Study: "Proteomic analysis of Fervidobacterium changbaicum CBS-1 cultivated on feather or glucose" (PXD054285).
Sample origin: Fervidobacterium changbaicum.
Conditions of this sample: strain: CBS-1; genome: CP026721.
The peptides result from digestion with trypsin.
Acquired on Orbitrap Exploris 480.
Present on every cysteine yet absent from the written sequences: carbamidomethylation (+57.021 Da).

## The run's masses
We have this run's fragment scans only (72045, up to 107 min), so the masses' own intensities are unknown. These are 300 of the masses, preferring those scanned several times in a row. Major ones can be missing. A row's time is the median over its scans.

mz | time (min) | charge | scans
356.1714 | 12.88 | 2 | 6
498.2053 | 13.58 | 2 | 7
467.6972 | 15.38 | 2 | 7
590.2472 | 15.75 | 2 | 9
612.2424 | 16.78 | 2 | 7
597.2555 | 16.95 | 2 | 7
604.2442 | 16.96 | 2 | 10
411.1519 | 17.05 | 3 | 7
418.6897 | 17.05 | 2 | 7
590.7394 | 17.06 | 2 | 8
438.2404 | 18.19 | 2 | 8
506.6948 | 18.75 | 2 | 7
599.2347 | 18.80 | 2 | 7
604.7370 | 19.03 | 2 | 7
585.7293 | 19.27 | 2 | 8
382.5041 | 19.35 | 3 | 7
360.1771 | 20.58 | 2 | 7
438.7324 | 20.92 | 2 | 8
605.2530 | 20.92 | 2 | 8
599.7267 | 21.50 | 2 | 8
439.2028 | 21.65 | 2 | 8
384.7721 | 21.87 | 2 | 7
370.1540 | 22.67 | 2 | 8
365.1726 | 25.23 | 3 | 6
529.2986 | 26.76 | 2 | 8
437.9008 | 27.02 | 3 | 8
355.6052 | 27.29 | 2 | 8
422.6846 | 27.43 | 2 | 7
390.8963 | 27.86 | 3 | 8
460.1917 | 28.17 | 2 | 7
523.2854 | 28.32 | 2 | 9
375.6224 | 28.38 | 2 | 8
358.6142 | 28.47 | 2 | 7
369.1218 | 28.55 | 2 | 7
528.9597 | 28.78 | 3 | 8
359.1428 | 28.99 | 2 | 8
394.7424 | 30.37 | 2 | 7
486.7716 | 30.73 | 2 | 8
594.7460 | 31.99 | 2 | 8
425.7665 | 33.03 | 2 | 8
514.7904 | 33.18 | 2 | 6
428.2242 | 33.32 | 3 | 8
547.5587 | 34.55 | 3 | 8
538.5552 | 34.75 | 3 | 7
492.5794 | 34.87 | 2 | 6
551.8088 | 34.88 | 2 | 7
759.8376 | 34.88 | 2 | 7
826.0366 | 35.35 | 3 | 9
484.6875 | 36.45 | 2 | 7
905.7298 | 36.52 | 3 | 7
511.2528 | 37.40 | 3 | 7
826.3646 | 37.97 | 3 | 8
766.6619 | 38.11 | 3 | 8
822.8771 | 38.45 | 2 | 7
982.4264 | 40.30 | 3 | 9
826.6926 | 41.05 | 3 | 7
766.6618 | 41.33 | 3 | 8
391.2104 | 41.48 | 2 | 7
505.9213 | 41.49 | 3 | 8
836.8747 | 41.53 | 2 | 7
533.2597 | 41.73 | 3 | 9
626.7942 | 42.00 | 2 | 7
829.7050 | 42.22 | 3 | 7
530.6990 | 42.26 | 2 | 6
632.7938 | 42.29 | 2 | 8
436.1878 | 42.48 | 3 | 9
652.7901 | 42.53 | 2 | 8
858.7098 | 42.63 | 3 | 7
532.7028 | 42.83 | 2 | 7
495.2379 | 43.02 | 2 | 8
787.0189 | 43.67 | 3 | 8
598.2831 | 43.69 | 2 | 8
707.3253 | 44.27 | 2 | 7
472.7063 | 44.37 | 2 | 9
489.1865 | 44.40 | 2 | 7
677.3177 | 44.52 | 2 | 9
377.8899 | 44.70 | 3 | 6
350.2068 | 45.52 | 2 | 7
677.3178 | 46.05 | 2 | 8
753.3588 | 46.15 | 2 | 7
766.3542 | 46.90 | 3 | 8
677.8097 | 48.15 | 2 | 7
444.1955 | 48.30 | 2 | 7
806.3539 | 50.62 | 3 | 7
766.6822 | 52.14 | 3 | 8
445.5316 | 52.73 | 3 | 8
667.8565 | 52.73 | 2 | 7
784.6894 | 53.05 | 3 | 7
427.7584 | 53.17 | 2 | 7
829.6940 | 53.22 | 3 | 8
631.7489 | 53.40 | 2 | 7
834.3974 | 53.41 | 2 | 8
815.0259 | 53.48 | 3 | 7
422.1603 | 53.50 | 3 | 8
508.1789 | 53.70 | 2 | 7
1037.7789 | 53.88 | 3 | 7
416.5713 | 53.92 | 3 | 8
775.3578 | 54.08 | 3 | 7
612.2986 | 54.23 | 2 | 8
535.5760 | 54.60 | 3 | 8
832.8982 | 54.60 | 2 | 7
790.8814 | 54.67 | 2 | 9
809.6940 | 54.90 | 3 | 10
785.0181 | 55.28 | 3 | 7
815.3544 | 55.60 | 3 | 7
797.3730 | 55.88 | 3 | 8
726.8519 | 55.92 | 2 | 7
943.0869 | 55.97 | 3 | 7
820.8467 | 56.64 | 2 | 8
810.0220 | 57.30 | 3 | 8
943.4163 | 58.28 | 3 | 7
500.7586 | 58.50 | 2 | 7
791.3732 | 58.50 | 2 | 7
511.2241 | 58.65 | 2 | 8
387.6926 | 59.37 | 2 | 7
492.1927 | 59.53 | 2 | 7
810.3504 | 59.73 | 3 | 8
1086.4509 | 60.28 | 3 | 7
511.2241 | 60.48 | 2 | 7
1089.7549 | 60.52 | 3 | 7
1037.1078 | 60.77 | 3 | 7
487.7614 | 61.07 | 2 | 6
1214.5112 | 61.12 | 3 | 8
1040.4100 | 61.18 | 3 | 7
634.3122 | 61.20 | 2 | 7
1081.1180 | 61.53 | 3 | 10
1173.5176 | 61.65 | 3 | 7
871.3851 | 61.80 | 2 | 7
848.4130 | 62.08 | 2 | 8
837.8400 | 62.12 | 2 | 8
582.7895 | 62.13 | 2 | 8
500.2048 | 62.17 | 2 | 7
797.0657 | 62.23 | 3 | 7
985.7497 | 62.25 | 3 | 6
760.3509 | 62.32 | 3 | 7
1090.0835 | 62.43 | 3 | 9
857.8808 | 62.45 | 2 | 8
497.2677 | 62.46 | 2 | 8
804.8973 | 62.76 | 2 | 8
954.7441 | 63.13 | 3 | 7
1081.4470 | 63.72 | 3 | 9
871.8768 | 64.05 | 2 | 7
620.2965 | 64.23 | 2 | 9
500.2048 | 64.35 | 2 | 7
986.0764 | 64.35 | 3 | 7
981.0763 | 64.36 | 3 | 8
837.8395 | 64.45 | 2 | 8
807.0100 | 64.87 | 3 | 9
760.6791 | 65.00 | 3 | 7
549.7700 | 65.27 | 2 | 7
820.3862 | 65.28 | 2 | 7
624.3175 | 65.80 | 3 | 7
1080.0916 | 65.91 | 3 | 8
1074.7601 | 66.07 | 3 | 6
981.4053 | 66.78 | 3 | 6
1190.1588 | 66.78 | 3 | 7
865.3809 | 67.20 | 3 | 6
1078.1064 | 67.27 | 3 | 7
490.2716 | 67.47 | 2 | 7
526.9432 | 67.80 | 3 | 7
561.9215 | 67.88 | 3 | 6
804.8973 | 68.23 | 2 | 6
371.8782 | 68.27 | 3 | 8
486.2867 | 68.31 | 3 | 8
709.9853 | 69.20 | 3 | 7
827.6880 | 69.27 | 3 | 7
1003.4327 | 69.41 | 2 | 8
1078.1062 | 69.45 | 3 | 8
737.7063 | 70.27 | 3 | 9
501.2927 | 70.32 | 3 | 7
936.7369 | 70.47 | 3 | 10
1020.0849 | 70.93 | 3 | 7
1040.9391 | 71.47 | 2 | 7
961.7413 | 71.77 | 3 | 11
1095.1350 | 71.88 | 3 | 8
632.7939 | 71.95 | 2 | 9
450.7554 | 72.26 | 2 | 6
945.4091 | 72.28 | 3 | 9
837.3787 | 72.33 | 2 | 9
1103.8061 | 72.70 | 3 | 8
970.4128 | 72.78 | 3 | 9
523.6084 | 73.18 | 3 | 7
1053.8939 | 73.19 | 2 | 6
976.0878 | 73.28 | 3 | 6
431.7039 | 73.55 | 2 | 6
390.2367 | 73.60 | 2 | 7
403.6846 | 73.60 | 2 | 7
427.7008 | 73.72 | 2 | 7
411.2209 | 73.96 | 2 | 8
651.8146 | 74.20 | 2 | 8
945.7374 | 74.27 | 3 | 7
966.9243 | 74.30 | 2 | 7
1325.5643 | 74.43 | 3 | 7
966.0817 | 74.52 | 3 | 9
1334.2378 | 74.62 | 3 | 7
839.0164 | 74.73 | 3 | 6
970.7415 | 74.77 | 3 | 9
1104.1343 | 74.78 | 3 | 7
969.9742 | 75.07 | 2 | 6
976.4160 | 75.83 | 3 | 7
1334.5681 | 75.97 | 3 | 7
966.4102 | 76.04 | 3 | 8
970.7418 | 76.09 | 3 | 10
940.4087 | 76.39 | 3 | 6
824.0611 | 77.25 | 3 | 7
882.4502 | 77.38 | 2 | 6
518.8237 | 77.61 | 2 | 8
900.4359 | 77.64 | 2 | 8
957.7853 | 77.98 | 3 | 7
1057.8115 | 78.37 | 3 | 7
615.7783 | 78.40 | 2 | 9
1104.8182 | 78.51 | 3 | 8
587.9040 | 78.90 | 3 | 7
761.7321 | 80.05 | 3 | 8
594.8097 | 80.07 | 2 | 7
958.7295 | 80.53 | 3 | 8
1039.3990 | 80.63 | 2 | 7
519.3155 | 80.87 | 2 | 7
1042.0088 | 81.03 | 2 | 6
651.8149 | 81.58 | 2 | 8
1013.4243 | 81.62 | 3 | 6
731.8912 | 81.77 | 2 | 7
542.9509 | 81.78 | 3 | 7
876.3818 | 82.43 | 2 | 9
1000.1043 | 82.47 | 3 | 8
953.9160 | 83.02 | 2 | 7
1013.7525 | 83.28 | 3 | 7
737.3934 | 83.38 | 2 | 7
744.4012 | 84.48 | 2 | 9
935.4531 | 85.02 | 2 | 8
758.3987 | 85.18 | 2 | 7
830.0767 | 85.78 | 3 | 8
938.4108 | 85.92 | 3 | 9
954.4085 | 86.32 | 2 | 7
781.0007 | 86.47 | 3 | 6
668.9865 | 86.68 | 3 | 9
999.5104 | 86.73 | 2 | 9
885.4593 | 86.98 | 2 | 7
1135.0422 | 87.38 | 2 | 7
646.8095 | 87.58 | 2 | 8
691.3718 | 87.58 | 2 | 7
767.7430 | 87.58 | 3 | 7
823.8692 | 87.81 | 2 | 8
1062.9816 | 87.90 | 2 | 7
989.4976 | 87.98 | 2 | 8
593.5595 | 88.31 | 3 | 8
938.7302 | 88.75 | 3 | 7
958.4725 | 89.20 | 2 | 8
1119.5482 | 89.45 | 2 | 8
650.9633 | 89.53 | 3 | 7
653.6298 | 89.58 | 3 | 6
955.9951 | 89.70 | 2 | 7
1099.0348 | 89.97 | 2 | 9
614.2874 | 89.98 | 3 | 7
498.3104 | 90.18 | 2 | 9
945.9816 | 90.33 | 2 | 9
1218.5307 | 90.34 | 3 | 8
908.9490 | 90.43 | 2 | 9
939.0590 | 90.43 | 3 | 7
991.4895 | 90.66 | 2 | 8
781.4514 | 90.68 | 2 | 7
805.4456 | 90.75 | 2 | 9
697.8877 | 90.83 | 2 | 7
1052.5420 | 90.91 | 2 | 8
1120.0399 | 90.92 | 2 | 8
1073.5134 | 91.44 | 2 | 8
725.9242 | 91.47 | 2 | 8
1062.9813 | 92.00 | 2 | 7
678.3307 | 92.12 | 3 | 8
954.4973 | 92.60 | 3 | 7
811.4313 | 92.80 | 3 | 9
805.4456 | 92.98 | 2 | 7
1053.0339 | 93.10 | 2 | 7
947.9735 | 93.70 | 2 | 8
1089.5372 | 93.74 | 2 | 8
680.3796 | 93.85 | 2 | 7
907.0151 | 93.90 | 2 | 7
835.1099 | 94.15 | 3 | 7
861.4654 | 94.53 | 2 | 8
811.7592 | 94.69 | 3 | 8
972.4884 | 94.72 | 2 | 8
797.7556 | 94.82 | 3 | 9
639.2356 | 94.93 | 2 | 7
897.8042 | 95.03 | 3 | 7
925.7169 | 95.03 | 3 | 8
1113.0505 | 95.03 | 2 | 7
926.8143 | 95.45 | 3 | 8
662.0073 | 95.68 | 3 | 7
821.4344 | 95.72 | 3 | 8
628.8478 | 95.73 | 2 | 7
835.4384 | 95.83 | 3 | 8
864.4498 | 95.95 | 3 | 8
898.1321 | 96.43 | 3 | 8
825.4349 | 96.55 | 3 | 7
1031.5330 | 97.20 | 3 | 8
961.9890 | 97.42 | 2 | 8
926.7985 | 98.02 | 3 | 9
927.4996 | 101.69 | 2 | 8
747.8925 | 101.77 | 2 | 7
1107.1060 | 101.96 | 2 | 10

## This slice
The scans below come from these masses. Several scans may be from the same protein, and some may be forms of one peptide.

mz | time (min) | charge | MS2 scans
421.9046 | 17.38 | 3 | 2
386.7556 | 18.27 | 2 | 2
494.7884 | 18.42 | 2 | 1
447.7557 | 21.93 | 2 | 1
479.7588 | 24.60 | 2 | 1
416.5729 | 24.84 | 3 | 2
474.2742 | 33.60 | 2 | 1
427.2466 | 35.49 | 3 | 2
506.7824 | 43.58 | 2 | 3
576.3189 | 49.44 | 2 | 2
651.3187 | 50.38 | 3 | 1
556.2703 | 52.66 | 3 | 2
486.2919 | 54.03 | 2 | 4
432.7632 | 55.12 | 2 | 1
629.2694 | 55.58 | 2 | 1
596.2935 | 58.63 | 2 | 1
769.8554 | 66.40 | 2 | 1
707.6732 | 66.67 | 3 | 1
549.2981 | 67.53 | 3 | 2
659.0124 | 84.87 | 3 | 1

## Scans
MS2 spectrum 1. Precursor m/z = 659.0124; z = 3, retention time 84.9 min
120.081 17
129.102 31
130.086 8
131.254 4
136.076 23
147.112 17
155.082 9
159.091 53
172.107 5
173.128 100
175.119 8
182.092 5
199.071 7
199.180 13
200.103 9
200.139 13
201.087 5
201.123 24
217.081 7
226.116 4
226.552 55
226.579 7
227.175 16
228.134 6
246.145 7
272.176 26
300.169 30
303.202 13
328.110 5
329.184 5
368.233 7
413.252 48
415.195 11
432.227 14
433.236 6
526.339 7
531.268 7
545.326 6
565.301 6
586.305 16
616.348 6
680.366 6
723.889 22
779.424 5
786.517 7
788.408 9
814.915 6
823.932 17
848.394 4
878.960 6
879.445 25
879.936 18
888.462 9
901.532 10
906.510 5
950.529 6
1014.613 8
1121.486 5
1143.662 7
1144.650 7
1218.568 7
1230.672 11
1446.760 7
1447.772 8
Marked peaks: 147.112 y1 +K | 303.202 y3 +GV | 545.326 y5 +IE | 786.517 y7 +KL | 901.532 y8 +D | 1014.613 y9 +I | 1143.662 y10 +E | 1230.672 y11 +S | 680.366 y12++ +E | 1446.760 y13 +S | 723.889 y13++ | 788.408 y14++ +E | 823.932 y15++ +A | 201.123 b2 +SI | 329.184 b3 +Q | 129.102 y1-H2O | 130.086 y1-NH3 | 814.915 y15-H2O++ | 878.960 y16-H2O++ | 879.445 y16-NH3++ | 173.128 a2 | 1447.772 y13 isotope
Candidate sequences:
- SIQAESESEIDKLIEGVK | secure

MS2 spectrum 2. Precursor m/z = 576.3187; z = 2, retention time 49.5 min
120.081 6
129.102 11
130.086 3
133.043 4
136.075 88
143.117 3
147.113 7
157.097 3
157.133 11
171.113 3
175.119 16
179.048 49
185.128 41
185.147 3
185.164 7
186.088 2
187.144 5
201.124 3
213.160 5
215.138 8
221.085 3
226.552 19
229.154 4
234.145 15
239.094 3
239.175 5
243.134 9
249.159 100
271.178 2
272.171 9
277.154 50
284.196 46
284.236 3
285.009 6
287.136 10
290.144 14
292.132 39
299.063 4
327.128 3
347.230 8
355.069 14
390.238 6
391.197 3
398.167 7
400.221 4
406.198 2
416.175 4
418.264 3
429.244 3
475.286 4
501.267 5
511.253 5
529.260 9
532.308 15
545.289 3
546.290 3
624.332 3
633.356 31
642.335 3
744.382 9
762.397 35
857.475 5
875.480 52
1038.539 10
Marked peaks: 147.113 y1 +K | 234.145 y2 +S | 347.230 y3 +I | 418.264 y4 +A | 475.286 y5 +G | 532.308 y6 +G | 633.356 y7 +T | 762.397 y8 +E | 875.480 y9 +L | 1038.539 y10 +Y | 277.154 b2 +LY | 390.238 b3 +L | 129.102 y1-H2O | 130.086 y1-NH3 | 744.382 y8-H2O | 857.475 y9-H2O | 501.267 b4-H2O | 249.159 a2 | 157.133 internal AI-CO | 185.128 internal AI | 186.088 internal GGA | 201.124 internal IS | 215.138 internal LE-CO | 243.134 internal LE | 287.136 internal TGGA | 406.198 internal YLE | 136.075 imm(Y)
Candidate sequences:
- LYLETGGAISK | secure

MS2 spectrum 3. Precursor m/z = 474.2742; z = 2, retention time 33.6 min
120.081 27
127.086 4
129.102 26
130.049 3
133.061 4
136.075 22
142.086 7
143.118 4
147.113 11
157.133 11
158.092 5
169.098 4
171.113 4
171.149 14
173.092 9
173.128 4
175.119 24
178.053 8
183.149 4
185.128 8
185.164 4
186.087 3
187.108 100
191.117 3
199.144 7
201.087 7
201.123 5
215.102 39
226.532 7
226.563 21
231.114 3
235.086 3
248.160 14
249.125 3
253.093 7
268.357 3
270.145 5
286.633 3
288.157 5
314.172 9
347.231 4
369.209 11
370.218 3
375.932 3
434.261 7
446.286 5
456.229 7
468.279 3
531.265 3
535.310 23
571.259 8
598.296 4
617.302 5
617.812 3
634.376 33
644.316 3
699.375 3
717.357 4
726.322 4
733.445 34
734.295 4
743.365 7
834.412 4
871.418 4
Marked peaks: 147.113 y1 +K | 248.160 y2 +T | 347.231 y3 +V | 434.261 y4 +S | 535.310 y5 +T | 634.376 y6 +V | 733.445 y7 +V | 215.102 b2 +DV | 314.172 b3 +V | 129.102 y1-H2O | 187.108 a2 | 171.149 internal VV-CO | 173.128 internal VT-CO | 199.144 internal VV | 201.123 internal VT | 270.145 internal VTS-H2O | 288.157 internal VTS
Candidate sequences:
- DVVVTSVTK | secure

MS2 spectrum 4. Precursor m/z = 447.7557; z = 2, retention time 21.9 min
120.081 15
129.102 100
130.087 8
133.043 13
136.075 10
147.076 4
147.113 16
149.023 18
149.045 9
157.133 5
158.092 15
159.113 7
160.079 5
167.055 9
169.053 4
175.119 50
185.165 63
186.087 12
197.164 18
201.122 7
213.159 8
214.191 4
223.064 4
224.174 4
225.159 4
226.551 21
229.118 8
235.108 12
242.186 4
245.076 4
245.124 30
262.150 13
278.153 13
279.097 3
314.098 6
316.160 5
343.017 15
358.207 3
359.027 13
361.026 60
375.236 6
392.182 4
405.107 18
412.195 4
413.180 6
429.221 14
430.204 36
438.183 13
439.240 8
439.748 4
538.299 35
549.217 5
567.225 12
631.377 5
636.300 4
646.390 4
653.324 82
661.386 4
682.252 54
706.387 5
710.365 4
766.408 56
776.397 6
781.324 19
Marked peaks: 175.119 y1 +R | 262.150 y2 +S | 375.236 y3 +I | 538.299 y4 +Y | 653.324 y5 +D | 766.408 y6 +I | 242.186 b2 +KI | 158.092 y1-NH3 | 245.124 y2-NH3 | 358.207 y3-NH3 | 636.300 y5-NH3 | 224.174 b2-H2O | 225.159 b2-NH3 | 214.191 a2 | 439.240 prec-NH3++ | 392.182 internal IDY | 136.075 imm(Y)
Candidate sequences:
- KIDYISR | secure

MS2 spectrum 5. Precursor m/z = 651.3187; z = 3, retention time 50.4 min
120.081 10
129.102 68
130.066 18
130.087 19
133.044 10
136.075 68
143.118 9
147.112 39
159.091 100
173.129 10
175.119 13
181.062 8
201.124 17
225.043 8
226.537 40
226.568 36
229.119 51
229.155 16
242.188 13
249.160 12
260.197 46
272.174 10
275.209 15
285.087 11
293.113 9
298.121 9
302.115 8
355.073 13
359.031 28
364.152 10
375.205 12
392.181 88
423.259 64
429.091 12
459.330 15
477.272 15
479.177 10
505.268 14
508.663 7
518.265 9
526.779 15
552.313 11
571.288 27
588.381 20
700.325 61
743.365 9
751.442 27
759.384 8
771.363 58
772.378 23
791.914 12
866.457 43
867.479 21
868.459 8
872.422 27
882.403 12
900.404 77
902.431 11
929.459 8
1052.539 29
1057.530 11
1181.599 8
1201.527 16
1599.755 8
Marked peaks: 147.112 y1 +K | 275.209 y2 +K | 459.330 y4 +AL | 588.381 y5 +E | 751.442 y6 +Y | 866.457 y7 +D | 1052.539 y8 +W | 526.779 y8++ | 1181.599 y9 +E | 571.288 b5 | 700.325 b6 +E | 771.363 b7 +A | 900.404 b8 +E | 1201.527 b10 +WD | 129.102 y1-H2O | 130.087 y1-NH3 | 518.265 y8-NH3++ | 882.403 b8-H2O | 242.188 internal LK | 293.113 internal YE | 302.115 internal WD | 364.152 internal YEA | 479.177 internal DYEA | 136.075 imm(Y) | 159.091 imm(W)
Candidate sequences:
- ERVADEAEWDYEALKK | secure

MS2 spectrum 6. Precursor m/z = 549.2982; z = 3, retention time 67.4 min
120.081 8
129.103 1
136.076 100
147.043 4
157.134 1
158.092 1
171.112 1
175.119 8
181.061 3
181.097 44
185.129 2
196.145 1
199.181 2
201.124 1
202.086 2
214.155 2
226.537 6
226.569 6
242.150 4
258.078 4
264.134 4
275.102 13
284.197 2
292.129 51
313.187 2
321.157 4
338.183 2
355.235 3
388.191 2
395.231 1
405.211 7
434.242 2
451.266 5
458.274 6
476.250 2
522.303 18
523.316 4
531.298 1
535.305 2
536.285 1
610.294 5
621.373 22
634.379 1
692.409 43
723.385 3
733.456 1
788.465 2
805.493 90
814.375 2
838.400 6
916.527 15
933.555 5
Marked peaks: 535.305 y5 | 634.379 y6 +V | 536.285 b5 | 814.375 b7 +YD | 129.103 y1-H2O | 136.076 imm(Y)
Candidate sequences:
- HIGEVYDVVVTSVTK | probable
Further peaks fit a co-eluting peptide: YQLAVALYR/2 at m/z 548.81, with 175.119 y1 | 292.129 b2 | 338.183 y2 | 405.211 b3 | 451.266 y3 | 476.250 b4 | 522.303 y4 | 621.373 y5 | 692.409 y6 | 805.493 y7 | 933.555 y8

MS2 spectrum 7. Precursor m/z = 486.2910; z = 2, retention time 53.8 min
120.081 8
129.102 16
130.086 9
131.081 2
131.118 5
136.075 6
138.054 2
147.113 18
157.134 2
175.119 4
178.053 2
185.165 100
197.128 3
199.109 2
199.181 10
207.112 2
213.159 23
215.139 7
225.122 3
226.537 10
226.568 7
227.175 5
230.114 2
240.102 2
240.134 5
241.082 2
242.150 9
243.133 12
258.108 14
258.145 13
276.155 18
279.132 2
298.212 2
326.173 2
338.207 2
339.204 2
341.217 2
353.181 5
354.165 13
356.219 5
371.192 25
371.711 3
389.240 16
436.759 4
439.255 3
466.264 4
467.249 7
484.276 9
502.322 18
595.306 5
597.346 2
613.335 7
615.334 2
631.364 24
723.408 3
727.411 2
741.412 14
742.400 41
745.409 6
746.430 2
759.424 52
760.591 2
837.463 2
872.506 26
Marked peaks: 147.113 y1 +K | 276.155 y2 +E | 389.240 y3 +L | 502.322 y4 +L | 631.364 y5 +E | 759.424 y6 +Q | 872.506 y7 +L | 436.759 y7++ | 213.159 b2 +VL | 341.217 b3 +Q | 129.102 y1-H2O | 130.086 y1-NH3 | 258.145 y2-H2O | 741.412 y6-H2O | 742.400 y6-NH3 | 185.165 a2 | 199.181 internal LL-CO | 215.139 internal EL-CO | 225.122 internal EL-H2O | 227.175 internal LL | 230.114 internal QE-CO | 242.150 internal LQ | 243.133 internal EL | 258.108 internal QE | 338.207 internal ELL-H2O | 353.181 internal LQE-H2O | 356.219 internal ELL | 371.192 internal LQE | 484.276 internal LQEL
Candidate sequences:
- VLQELLEK | secure

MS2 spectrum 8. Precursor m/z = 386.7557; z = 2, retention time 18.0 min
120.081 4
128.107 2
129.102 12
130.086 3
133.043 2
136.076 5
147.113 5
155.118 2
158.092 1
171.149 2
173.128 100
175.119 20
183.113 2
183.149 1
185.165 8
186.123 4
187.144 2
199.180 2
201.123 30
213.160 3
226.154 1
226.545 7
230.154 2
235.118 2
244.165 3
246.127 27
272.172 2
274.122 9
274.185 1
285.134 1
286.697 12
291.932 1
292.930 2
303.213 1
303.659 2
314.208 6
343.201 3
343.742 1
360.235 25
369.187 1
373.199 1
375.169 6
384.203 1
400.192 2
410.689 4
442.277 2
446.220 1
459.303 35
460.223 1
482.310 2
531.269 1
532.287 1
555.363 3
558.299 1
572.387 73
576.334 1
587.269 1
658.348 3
Marked peaks: 175.119 y1 +R | 303.213 y2 +K | 360.235 y3 +G | 459.303 y4 +V | 230.154 y4++ | 572.387 y5 +L | 286.697 y5++ | 201.123 b2 +SI | 314.208 b3 +L | 158.092 y1-NH3 | 442.277 y4-NH3 | 555.363 y5-NH3 | 183.113 b2-H2O | 173.128 a2 | 185.165 internal LV-CO | 186.123 internal GK | 213.160 internal LV
Candidate sequences:
- SILVGKR | favoured

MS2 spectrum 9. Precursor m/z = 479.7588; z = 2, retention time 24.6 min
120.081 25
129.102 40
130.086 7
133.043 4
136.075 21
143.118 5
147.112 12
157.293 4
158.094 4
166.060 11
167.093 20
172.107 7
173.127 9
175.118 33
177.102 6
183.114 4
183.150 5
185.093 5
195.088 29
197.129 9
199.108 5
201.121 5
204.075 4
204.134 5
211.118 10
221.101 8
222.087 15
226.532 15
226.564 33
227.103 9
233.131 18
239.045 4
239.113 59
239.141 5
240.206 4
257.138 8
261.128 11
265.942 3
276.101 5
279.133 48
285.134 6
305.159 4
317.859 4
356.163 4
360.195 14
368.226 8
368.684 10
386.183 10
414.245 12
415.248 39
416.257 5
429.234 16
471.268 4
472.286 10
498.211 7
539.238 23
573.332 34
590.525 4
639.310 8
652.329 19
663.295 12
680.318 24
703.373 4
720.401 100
Marked peaks: 175.118 y1 +R | 472.286 y4 +SPI | 573.332 y5 +T | 720.401 y6 +F | 429.234 y7++ +H | 239.113 b2 +TH | 386.183 b3 +F | 158.094 y1-NH3 | 368.226 y3-NH3 | 703.373 y6-NH3 | 221.101 b2-H2O | 211.118 a2 | 120.081 imm(F)
Candidate sequences:
- THFTSPIR | secure

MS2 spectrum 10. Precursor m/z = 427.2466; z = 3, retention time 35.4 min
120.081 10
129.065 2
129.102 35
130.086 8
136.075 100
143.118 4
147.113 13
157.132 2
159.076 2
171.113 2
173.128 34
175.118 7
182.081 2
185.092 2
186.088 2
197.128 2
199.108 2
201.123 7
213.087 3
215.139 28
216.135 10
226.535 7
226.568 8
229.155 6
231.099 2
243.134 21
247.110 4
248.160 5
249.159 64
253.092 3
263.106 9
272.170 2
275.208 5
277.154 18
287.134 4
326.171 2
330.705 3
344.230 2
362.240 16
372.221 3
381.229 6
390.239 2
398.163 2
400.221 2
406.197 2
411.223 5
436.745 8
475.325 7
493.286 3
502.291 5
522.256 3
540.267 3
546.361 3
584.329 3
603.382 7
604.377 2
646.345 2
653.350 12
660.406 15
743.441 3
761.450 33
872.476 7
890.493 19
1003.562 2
Relative to scan 2, the neutral mass is about 128.10 Da heavier. Shared peaks include that scan's b2, b3 and y1. Shifted by that mass: scan 2's y2 to 362.240 (y3 here), y3 to 475.325 (y4 here), y4 to 546.361 (y5 here), y5 to 603.382 (y6 here), y6 to 660.406 (y7 here).
Marked peaks: 147.113 y1 +K | 275.208 y2 +K | 362.240 y3 +S | 475.325 y4 +I | 546.361 y5 +A | 603.382 y6 +G | 660.406 y7 +G | 330.705 y7++ | 761.450 y8 +T | 381.229 y8++ | 890.493 y9 +E | 502.291 y10++ +L | 277.154 b2 +LY | 390.239 b3 +L | 129.102 y1-H2O | 130.086 y1-NH3 | 344.230 y3-H2O | 743.441 y8-H2O | 872.476 y9-H2O | 436.745 y9-H2O++ | 493.286 y10-H2O++ | 249.159 a2 | 129.065 internal GA | 159.076 internal TG | 173.128 internal IS-CO | 186.088 internal GGA | 201.123 internal IS | 213.087 internal ET-H2O | 215.139 internal LE-CO | 216.135 internal SK | 231.099 internal ET | 243.134 internal LE | 287.134 internal TGGA | 406.197 internal YLE | 136.075 imm(Y)
Candidate sequences:
- LYLETGGAISKK | secure

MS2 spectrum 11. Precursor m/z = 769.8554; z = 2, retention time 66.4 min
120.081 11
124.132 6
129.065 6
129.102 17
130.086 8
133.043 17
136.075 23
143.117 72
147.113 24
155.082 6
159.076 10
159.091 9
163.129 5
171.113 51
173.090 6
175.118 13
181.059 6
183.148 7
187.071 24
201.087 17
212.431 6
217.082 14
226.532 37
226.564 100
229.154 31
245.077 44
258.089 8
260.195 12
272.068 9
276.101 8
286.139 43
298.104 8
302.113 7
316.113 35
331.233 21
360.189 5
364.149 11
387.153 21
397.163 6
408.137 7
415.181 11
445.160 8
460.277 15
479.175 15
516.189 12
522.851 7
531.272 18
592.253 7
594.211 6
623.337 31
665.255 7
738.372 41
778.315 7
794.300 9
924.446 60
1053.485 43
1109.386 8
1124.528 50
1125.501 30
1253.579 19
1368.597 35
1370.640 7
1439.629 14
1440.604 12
Marked peaks: 147.113 y1 +K | 260.195 y2 +L | 331.233 y3 +A | 460.277 y4 +E | 623.337 y5 +Y | 738.372 y6 +D | 924.446 y7 +W | 1053.485 y8 +E | 1124.528 y9 +A | 1253.579 y10 +E | 1368.597 y11 +D | 1439.629 y12 +A | 171.113 b2 +VA | 286.139 b3 +D | 415.181 b4 +E | 129.102 y1-H2O | 130.086 y1-NH3 | 143.117 a2 | 159.076 internal AD-CO | 187.071 internal AD | 201.087 internal EA | 217.082 internal DE-CO | 245.077 internal DE | 298.104 internal ADE-H2O | 302.113 internal WD | 316.113 internal ADE | 364.149 internal YEA | 387.153 internal ADEA | 408.137 internal DYE | 479.175 internal DYEA | 136.075 imm(Y) | 159.091 imm(W)
Candidate sequences:
- VADEAEWDYEALK | secure

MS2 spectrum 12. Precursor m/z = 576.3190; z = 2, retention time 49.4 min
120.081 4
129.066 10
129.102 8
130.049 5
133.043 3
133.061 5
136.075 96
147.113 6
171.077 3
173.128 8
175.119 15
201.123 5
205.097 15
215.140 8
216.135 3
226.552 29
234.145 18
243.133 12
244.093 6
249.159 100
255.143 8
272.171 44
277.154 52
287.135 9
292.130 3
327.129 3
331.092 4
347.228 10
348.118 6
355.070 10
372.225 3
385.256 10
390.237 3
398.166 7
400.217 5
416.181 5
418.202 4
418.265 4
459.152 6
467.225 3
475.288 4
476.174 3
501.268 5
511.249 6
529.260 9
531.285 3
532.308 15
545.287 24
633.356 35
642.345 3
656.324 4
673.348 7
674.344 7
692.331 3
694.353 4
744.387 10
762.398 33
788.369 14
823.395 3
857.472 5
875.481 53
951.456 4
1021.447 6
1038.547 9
The same precursor as scan 2 and at about the same time. Recurring here: that scan's y3, y4, y5, y6, y7, y8, y9 and y10.
Marked peaks: 147.113 y1 +K | 234.145 y2 +S | 347.228 y3 +I | 418.265 y4 +A | 475.288 y5 +G | 532.308 y6 +G | 633.356 y7 +T | 762.398 y8 +E | 875.481 y9 +L | 1038.547 y10 +Y | 277.154 b2 +LY | 390.237 b3 +L | 129.102 y1-H2O | 216.135 y2-H2O | 744.387 y8-H2O | 857.472 y9-H2O | 372.225 b3-H2O | 501.268 b4-H2O | 249.159 a2 | 129.066 internal GA | 173.128 internal IS-CO | 201.123 internal IS | 215.140 internal LE-CO | 243.133 internal LE | 287.135 internal TGGA | 136.075 imm(Y)
Candidate sequences:
- LYLETGGAISK | secure

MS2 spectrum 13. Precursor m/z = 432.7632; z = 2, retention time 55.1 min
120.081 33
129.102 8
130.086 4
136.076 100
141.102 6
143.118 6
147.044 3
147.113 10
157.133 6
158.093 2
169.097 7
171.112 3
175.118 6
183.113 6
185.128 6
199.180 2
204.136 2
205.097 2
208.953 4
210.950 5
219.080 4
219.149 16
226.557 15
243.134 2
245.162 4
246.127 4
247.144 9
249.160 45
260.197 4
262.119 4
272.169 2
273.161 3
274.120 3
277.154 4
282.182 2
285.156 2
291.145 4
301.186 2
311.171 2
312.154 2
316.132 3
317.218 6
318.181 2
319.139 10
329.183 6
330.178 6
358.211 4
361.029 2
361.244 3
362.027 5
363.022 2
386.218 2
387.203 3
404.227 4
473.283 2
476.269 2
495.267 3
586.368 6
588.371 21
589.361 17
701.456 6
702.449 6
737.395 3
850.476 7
Marked peaks: 147.113 y1 +K | 260.197 y2 +I | 317.218 y3 +G | 588.371 y6 +SAL | 701.456 y7 +L | 277.154 b2 +YL | 129.102 y1-H2O | 130.086 y1-NH3 | 249.160 a2 | 143.118 internal LG-CO | 157.133 internal AL-CO | 171.112 internal LG | 185.128 internal AL | 329.183 internal SALG | 136.076 imm(Y)
Candidate sequences:
- YLSALGIK | uncertain
- YLSAIGIK | outside chance

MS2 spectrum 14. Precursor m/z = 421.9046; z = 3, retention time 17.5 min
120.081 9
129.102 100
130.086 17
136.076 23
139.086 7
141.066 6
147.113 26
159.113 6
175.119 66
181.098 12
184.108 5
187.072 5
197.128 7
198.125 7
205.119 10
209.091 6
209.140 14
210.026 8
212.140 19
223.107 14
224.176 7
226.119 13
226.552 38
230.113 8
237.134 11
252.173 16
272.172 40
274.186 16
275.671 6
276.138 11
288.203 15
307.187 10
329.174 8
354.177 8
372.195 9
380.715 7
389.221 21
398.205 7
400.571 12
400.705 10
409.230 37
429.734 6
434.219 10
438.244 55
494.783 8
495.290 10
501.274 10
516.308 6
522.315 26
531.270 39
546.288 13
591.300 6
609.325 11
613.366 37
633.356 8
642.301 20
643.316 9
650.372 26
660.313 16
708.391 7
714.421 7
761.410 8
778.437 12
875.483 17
Marked peaks: 175.119 y1 +R | 272.172 y2 +P | 409.230 y3 +H | 205.119 y3++ | 522.315 y4 +I | 650.372 y5 +Q | 778.437 y6 +Q | 875.483 y7 +P | 438.244 y7++ | 494.783 y8++ +L | 276.138 b2 +M(ox)K | 389.221 b3 +L | 761.410 y6-NH3 | 429.734 y7-NH3++ | 212.140 b2-CH4SO | 372.195 b3-NH3 | 400.571 prec-CH4SO+++ | 354.177 internal PQQ
Candidate sequences:
- M(ox)KLPQQIHPR | secure

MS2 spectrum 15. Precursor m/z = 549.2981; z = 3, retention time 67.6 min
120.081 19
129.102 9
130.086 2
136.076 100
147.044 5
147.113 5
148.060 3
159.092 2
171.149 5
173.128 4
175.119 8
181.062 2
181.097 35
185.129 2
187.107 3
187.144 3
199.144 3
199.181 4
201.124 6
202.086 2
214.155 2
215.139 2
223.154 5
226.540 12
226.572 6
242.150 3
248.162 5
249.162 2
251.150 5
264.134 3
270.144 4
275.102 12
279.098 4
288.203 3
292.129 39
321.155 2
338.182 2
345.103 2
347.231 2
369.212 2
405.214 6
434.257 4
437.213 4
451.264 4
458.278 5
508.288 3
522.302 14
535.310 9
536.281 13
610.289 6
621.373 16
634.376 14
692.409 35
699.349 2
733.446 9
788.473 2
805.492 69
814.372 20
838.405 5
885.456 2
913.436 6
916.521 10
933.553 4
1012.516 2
The same precursor as scan 6 and at about the same time. The peaks in common include scan 6's b5, b7, y5 and y6.
Marked peaks: 147.113 y1 +K | 248.162 y2 +T | 347.231 y3 +V | 434.257 y4 +S | 535.310 y5 +T | 634.376 y6 +V | 733.446 y7 +V | 251.150 b2 +HI | 437.213 b4 +GE | 536.281 b5 +V | 699.349 b6 +Y | 814.372 b7 +D | 913.436 b8 +V | 1012.516 b9 +V | 129.102 y1-H2O | 130.086 y1-NH3 | 223.154 a2 | 508.288 a5 | 136.076 imm(Y)
Candidate sequences:
- HIGEVYDVVVTSVTK | secure
Further peaks fit a co-eluting peptide: YQLAVALYR/2 at m/z 548.81, with 175.119 y1 | 292.129 b2 | 338.182 y2 | 405.214 b3 | 451.264 y3 | 522.302 y4 | 621.373 y5 | 692.409 y6 | 805.492 y7 | 933.553 y8

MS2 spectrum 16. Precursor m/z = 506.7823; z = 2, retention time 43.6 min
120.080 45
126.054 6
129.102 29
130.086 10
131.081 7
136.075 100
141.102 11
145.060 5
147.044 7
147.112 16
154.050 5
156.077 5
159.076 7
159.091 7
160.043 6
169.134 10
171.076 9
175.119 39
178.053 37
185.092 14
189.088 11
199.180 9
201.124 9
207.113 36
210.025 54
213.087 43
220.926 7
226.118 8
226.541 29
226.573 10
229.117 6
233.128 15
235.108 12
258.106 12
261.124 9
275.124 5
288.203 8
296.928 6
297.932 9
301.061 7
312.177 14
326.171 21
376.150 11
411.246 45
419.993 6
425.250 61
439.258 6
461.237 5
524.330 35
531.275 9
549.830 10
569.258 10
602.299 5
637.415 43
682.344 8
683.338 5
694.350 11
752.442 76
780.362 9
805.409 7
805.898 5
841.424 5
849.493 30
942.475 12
Marked peaks: 175.119 y1 +R | 312.177 y2 +H | 411.246 y3 +V | 524.330 y4 +I | 637.415 y5 +L | 752.442 y6 +D | 849.493 y7 +P | 425.250 y7++ | 261.124 b2 +YP | 376.150 b3 +D | 233.128 a2 | 185.092 internal PD-CO | 201.124 internal DL-CO | 213.087 internal PD | 229.117 internal DL | 326.171 internal PDL | 439.258 internal PDLI | 136.075 imm(Y)
Candidate sequences:
- YPDLIVHR | secure

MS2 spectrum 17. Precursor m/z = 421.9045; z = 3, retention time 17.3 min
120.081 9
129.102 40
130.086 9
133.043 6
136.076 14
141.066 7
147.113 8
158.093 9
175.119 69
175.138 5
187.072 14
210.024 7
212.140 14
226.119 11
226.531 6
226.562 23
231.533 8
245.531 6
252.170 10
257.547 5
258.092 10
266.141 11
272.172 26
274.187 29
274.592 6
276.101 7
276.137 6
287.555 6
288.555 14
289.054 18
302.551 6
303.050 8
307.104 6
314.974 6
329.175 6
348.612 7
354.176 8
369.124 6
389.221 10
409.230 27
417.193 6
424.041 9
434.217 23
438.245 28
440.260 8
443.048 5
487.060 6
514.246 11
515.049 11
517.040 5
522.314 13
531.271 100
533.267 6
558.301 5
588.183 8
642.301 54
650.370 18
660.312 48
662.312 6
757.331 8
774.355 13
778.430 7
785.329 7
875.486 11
The same precursor as scan 14 and at about the same time. Shared peaks include scan 14's y1, y2, y3, y4, y5, y6, y7 and y7++.
Marked peaks: 175.119 y1 +R | 272.172 y2 +P | 409.230 y3 +H | 522.314 y4 +I | 650.370 y5 +Q | 778.430 y6 +Q | 875.486 y7 +P | 438.245 y7++ | 276.137 b2 +M(ox)K | 389.221 b3 +L | 158.093 y1-NH3 | 212.140 b2-CH4SO | 354.176 internal PQQ
Candidate sequences:
- M(ox)KLPQQIHPR | secure

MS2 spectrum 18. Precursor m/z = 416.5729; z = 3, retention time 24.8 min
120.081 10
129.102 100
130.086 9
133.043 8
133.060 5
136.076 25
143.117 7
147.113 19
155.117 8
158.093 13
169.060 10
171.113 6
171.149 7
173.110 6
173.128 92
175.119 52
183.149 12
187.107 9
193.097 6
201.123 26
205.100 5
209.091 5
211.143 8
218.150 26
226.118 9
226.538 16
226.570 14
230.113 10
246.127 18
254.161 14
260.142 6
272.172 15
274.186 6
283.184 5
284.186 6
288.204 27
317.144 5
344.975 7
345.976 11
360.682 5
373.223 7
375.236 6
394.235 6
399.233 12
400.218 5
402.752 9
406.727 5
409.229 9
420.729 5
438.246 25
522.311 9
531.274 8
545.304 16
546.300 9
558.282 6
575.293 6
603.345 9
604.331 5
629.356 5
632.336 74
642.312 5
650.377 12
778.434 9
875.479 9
Against scan 17, this peptide measures about 15.99 Da lighter. The peaks in common include scan 17's y1, y2, y3, y4, y5, y6, y7 and y7++. Shifted by that mass: scan 17's b2 to 260.142, b3 to 373.223.
Marked peaks: 175.119 y1 +R | 272.172 y2 +P | 409.229 y3 +H | 522.311 y4 +I | 650.377 y5 +Q | 778.434 y6 +Q | 875.479 y7 +P | 438.246 y7++ | 260.142 b2 +MK | 373.223 b3 +L | 158.093 y1-NH3 | 254.161 y2-H2O
Candidate sequences:
- MKLPQQIHPR | secure

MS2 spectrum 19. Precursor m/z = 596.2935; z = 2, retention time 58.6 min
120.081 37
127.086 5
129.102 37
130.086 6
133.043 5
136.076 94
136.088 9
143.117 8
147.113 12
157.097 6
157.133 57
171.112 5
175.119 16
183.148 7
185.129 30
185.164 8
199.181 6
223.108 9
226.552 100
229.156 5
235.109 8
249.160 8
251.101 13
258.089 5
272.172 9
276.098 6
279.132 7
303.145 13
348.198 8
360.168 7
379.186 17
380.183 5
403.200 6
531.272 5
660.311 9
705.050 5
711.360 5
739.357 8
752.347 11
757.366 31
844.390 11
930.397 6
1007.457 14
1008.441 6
Marked peaks: 303.145 y2 +HF | 360.168 y3 +G | 660.311 y6 +SNV | 757.366 y7 +P | 379.186 y7++ | 844.390 y8 +S | 1007.457 y9 +Y | 185.129 b2 +AI | 739.357 y7-H2O | 157.133 a2 | 129.102 internal VG-CO | 157.097 internal VG | 223.108 internal YS-CO | 251.101 internal YS | 120.081 imm(F) | 136.076 imm(Y)
Candidate sequences:
- AIYSPSNVGHF | secure

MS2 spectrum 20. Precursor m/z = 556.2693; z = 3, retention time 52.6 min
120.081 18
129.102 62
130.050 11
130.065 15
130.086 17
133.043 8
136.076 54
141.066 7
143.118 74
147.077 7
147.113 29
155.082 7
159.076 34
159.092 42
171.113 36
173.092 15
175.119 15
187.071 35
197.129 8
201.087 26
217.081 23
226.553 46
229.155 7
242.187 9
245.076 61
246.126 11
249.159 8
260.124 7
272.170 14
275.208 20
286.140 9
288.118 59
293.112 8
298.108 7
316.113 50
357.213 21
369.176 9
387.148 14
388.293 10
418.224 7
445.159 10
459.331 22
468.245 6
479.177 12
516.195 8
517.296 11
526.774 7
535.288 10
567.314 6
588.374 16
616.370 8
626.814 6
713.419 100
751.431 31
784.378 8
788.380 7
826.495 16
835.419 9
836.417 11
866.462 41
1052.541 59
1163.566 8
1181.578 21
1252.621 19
Against scan 11, the neutral mass is about 128.09 Da heavier. Shared peaks include that scan's b2, b3 and y1. Shifted by that mass: scan 11's y2 to 388.293 (y3 here), y3 to 459.331 (y4 here), y4 to 588.374 (y5 here), y5 to 751.431 (y6 here), y6 to 866.462 (y7 here).
Marked peaks: 147.113 y1 +K | 275.208 y2 +K | 388.293 y3 +L | 459.331 y4 +A | 588.374 y5 +E | 751.431 y6 +Y | 866.462 y7 +D | 1052.541 y8 +W | 526.774 y8++ | 1181.578 y9 +E | 1252.621 y10 +A | 626.814 y10++ | 171.113 b2 +VA | 286.140 b3 +D | 129.102 y1-H2O | 130.086 y1-NH3 | 1163.566 y9-H2O | 143.118 a2 | 316.113 internal ADE | 387.148 internal ADEA | 445.159 internal DEAE | 479.177 internal DYEA | 136.076 imm(Y) | 159.092 imm(W)
Candidate sequences:
- VADEAEWDYEALKK | secure

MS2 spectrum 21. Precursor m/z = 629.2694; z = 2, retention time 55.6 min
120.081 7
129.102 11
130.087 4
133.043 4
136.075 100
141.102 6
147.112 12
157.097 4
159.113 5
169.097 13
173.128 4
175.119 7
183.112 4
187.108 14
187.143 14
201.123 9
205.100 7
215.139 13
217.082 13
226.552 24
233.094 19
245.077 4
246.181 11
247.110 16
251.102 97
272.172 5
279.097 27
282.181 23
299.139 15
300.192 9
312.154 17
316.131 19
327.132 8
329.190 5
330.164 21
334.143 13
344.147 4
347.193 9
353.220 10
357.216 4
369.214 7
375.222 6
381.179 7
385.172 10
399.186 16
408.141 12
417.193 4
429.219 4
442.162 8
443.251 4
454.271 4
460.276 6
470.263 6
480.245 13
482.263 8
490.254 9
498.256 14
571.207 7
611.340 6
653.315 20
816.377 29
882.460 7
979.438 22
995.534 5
Marked peaks: 147.112 y1 +K | 246.181 y2 +V | 375.222 y3 +E | 490.254 y4 +D | 653.315 y5 +Y | 816.377 y6 +Y | 979.438 y7 +Y | 279.097 b2 +DY | 442.162 b3 +Y | 129.102 y1-H2O | 130.087 y1-NH3 | 357.216 y3-H2O | 251.102 a2 | 217.082 internal DE-CO | 245.077 internal DE | 299.139 internal YY-CO | 327.132 internal YY | 344.147 internal DEV | 408.141 internal YDE | 571.207 internal YYDE | 136.075 imm(Y)
Candidate sequences:
- DYYYYDEVK | secure

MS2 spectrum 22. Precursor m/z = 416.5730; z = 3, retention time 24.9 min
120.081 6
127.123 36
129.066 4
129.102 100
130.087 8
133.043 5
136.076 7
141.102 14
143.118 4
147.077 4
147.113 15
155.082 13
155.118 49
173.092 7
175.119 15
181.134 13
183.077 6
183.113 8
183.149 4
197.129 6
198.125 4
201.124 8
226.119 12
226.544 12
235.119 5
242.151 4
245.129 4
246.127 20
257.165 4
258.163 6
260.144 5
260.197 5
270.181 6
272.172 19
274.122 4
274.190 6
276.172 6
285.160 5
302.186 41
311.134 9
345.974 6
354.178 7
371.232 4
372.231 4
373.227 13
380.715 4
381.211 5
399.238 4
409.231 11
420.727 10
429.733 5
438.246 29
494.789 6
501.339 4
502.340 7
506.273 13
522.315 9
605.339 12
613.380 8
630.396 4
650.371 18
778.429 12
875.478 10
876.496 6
The same precursor as scan 18 and at about the same time. Recurring here: that scan's y1, y2, y3, y4, y5, y6, y7 and y7++.
Marked peaks: 175.119 y1 +R | 272.172 y2 +P | 409.231 y3 +H | 522.315 y4 +I | 650.371 y5 +Q | 778.429 y6 +Q | 875.478 y7 +P | 438.246 y7++ | 494.789 y8++ +L | 260.144 b2 +MK | 373.227 b3 +L | 429.733 y7-NH3++ | 354.178 internal PQQ
Candidate sequences:
- MKLPQQIHPR | secure

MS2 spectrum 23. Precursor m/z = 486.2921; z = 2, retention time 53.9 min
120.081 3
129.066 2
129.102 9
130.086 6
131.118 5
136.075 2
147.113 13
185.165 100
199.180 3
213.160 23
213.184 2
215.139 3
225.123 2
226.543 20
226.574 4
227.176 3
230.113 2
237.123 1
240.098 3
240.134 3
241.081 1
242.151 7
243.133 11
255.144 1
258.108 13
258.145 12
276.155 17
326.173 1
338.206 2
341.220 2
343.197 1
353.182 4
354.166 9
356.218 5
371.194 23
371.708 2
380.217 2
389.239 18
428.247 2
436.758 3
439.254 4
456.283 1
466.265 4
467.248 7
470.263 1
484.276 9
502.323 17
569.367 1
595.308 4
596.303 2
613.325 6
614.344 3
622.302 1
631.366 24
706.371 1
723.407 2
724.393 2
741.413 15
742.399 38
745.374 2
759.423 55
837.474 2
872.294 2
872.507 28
Same precursor as scan 7 and at about the same time. Recurring here: scan 7's y1, y2, y3, y4, y5, y6, y7 and y7++.
Marked peaks: 147.113 y1 +K | 276.155 y2 +E | 389.239 y3 +L | 502.323 y4 +L | 631.366 y5 +E | 759.423 y6 +Q | 380.217 y6++ | 872.507 y7 +L | 436.758 y7++ | 213.160 b2 +VL | 341.220 b3 +Q | 470.263 b4 +E | 129.102 y1-H2O | 130.086 y1-NH3 | 258.145 y2-H2O | 614.344 y5-NH3 | 741.413 y6-H2O | 742.399 y6-NH3 | 428.247 y7-NH3++ | 185.165 a2 | 199.180 internal LL-CO | 215.139 internal EL-CO | 225.123 internal EL-H2O | 227.176 internal LL | 230.113 internal QE-CO | 240.098 internal QE-H2O | 242.151 internal LQ | 243.133 internal EL | 258.108 internal QE | 338.206 internal ELL-H2O | 353.182 internal LQE-H2O | 356.218 internal ELL | 371.194 internal LQE | 484.276 internal LQEL
Candidate sequences:
- VLQELLEK | secure

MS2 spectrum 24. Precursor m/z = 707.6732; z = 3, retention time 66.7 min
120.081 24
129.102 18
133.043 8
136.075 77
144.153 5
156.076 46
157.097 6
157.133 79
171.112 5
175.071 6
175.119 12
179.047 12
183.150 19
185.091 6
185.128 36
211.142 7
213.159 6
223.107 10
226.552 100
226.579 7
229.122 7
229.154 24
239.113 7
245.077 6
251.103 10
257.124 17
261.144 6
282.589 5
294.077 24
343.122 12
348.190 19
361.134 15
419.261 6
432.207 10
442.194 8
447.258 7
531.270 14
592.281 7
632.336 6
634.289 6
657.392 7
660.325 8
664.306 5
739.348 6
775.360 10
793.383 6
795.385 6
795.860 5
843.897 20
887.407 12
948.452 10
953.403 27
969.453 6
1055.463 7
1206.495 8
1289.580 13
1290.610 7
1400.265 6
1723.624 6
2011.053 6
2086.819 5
Relative to scan 19, this peptide measures about 929.43 Da heavier. The peaks in common include that scan's b2. Shifted by that mass, divided by the ion's charge: scan 19's y3 to 1289.580 (y12 here), y7++ to 843.897 (y16++ here).
Marked peaks: 156.076 y1 +H | 257.124 y2 +T | 948.452 y9 | 1289.580 y12 +GHF | 843.897 y16++ | 887.407 y17++ +S | 185.128 b2 +AI | 348.190 b3 +Y | 239.113 y2-H2O | 157.133 a2 | 129.102 internal VG-CO | 157.097 internal VG | 171.112 internal GL | 185.091 internal SP | 223.107 internal YS-CO | 251.103 internal YS | 592.281 internal PSNVGH | 120.081 imm(F) | 136.075 imm(Y)
Candidate sequences:
- AIYSPSNVGHFGLASEAYTH | probable

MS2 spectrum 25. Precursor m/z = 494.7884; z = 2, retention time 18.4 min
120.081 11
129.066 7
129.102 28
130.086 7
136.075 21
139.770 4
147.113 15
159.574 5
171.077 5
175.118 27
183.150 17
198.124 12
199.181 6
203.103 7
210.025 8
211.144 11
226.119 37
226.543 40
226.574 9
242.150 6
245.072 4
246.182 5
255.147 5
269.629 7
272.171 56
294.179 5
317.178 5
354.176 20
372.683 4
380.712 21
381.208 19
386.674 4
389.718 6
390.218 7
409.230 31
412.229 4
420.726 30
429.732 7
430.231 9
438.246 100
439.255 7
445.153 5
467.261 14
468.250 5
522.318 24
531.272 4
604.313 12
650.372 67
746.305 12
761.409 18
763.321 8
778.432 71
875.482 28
Against scan 18, this peptide measures about 259.13 Da lighter. Shared peaks include scan 18's y1, y2, y3, y4, y5, y6, y7 and y7++.
Marked peaks: 175.118 y1 +R | 272.171 y2 +P | 409.230 y3 +H | 522.318 y4 +I | 650.372 y5 +Q | 778.432 y6 +Q | 389.718 y6++ | 875.482 y7 +P | 438.246 y7++ | 211.144 b2 +LP | 467.261 b4 +QQ | 255.147 y2-NH3 | 317.178 y5-NH3++ | 761.409 y6-NH3 | 381.208 y6-NH3++ | 429.732 y7-NH3++ | 183.150 a2 | 198.124 internal PQ-CO | 226.119 internal PQ | 242.150 internal QI | 354.176 internal PQQ
Candidate sequences:
- LPQQIHPR | secure

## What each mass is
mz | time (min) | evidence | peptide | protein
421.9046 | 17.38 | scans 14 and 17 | M(ox)KLPQQIHPR | rnr
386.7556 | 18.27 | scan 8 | SILVGKR (uncertain) | rnr, if the peptide is right
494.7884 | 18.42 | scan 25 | LPQQIHPR | rnr
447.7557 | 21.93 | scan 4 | KIDYISR | rnr
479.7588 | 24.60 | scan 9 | THFTSPIR | rnr
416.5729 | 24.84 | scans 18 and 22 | MKLPQQIHPR | rnr
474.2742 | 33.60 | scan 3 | DVVVTSVTK | rnr
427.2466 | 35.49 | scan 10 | LYLETGGAISKK | rnr
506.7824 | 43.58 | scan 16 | YPDLIVHR | rnr
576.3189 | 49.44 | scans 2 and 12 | LYLETGGAISK | rnr
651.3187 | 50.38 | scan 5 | ERVADEAEWDYEALKK | rnr
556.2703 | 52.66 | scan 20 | VADEAEWDYEALKK | rnr
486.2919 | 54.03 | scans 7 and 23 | VLQELLEK | rnr
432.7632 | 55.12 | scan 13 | YLSALGIK (uncertain) | rnr, if the peptide is right
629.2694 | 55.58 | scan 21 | DYYYYDEVK | rnr
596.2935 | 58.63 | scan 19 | AIYSPSNVGHF | rnr
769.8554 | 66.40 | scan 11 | VADEAEWDYEALK | rnr
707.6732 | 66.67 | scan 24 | AIYSPSNVGHFGLASEAYTH | rnr
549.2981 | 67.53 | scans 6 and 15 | HIGEVYDVVVTSVTK | rnr
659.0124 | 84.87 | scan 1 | SIQAESESEIDKLIEGVK | rnr

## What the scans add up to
- Scans 1, 2, 3, 4, 5, 6, 7, 9, 10, 11, 12, 14, 15, 16, 17, 18, 19, 20, 21, 22, 23, 24 and 25: 17 peptides of Ribonuclease R (rnr, A0AAE5XC99). These scans cover residues 490-507, 528-553, 555-562, 566-577, 597-633, 656-664 and 717-734 of its 769 residues. Scans 8 and 13 may belong here too.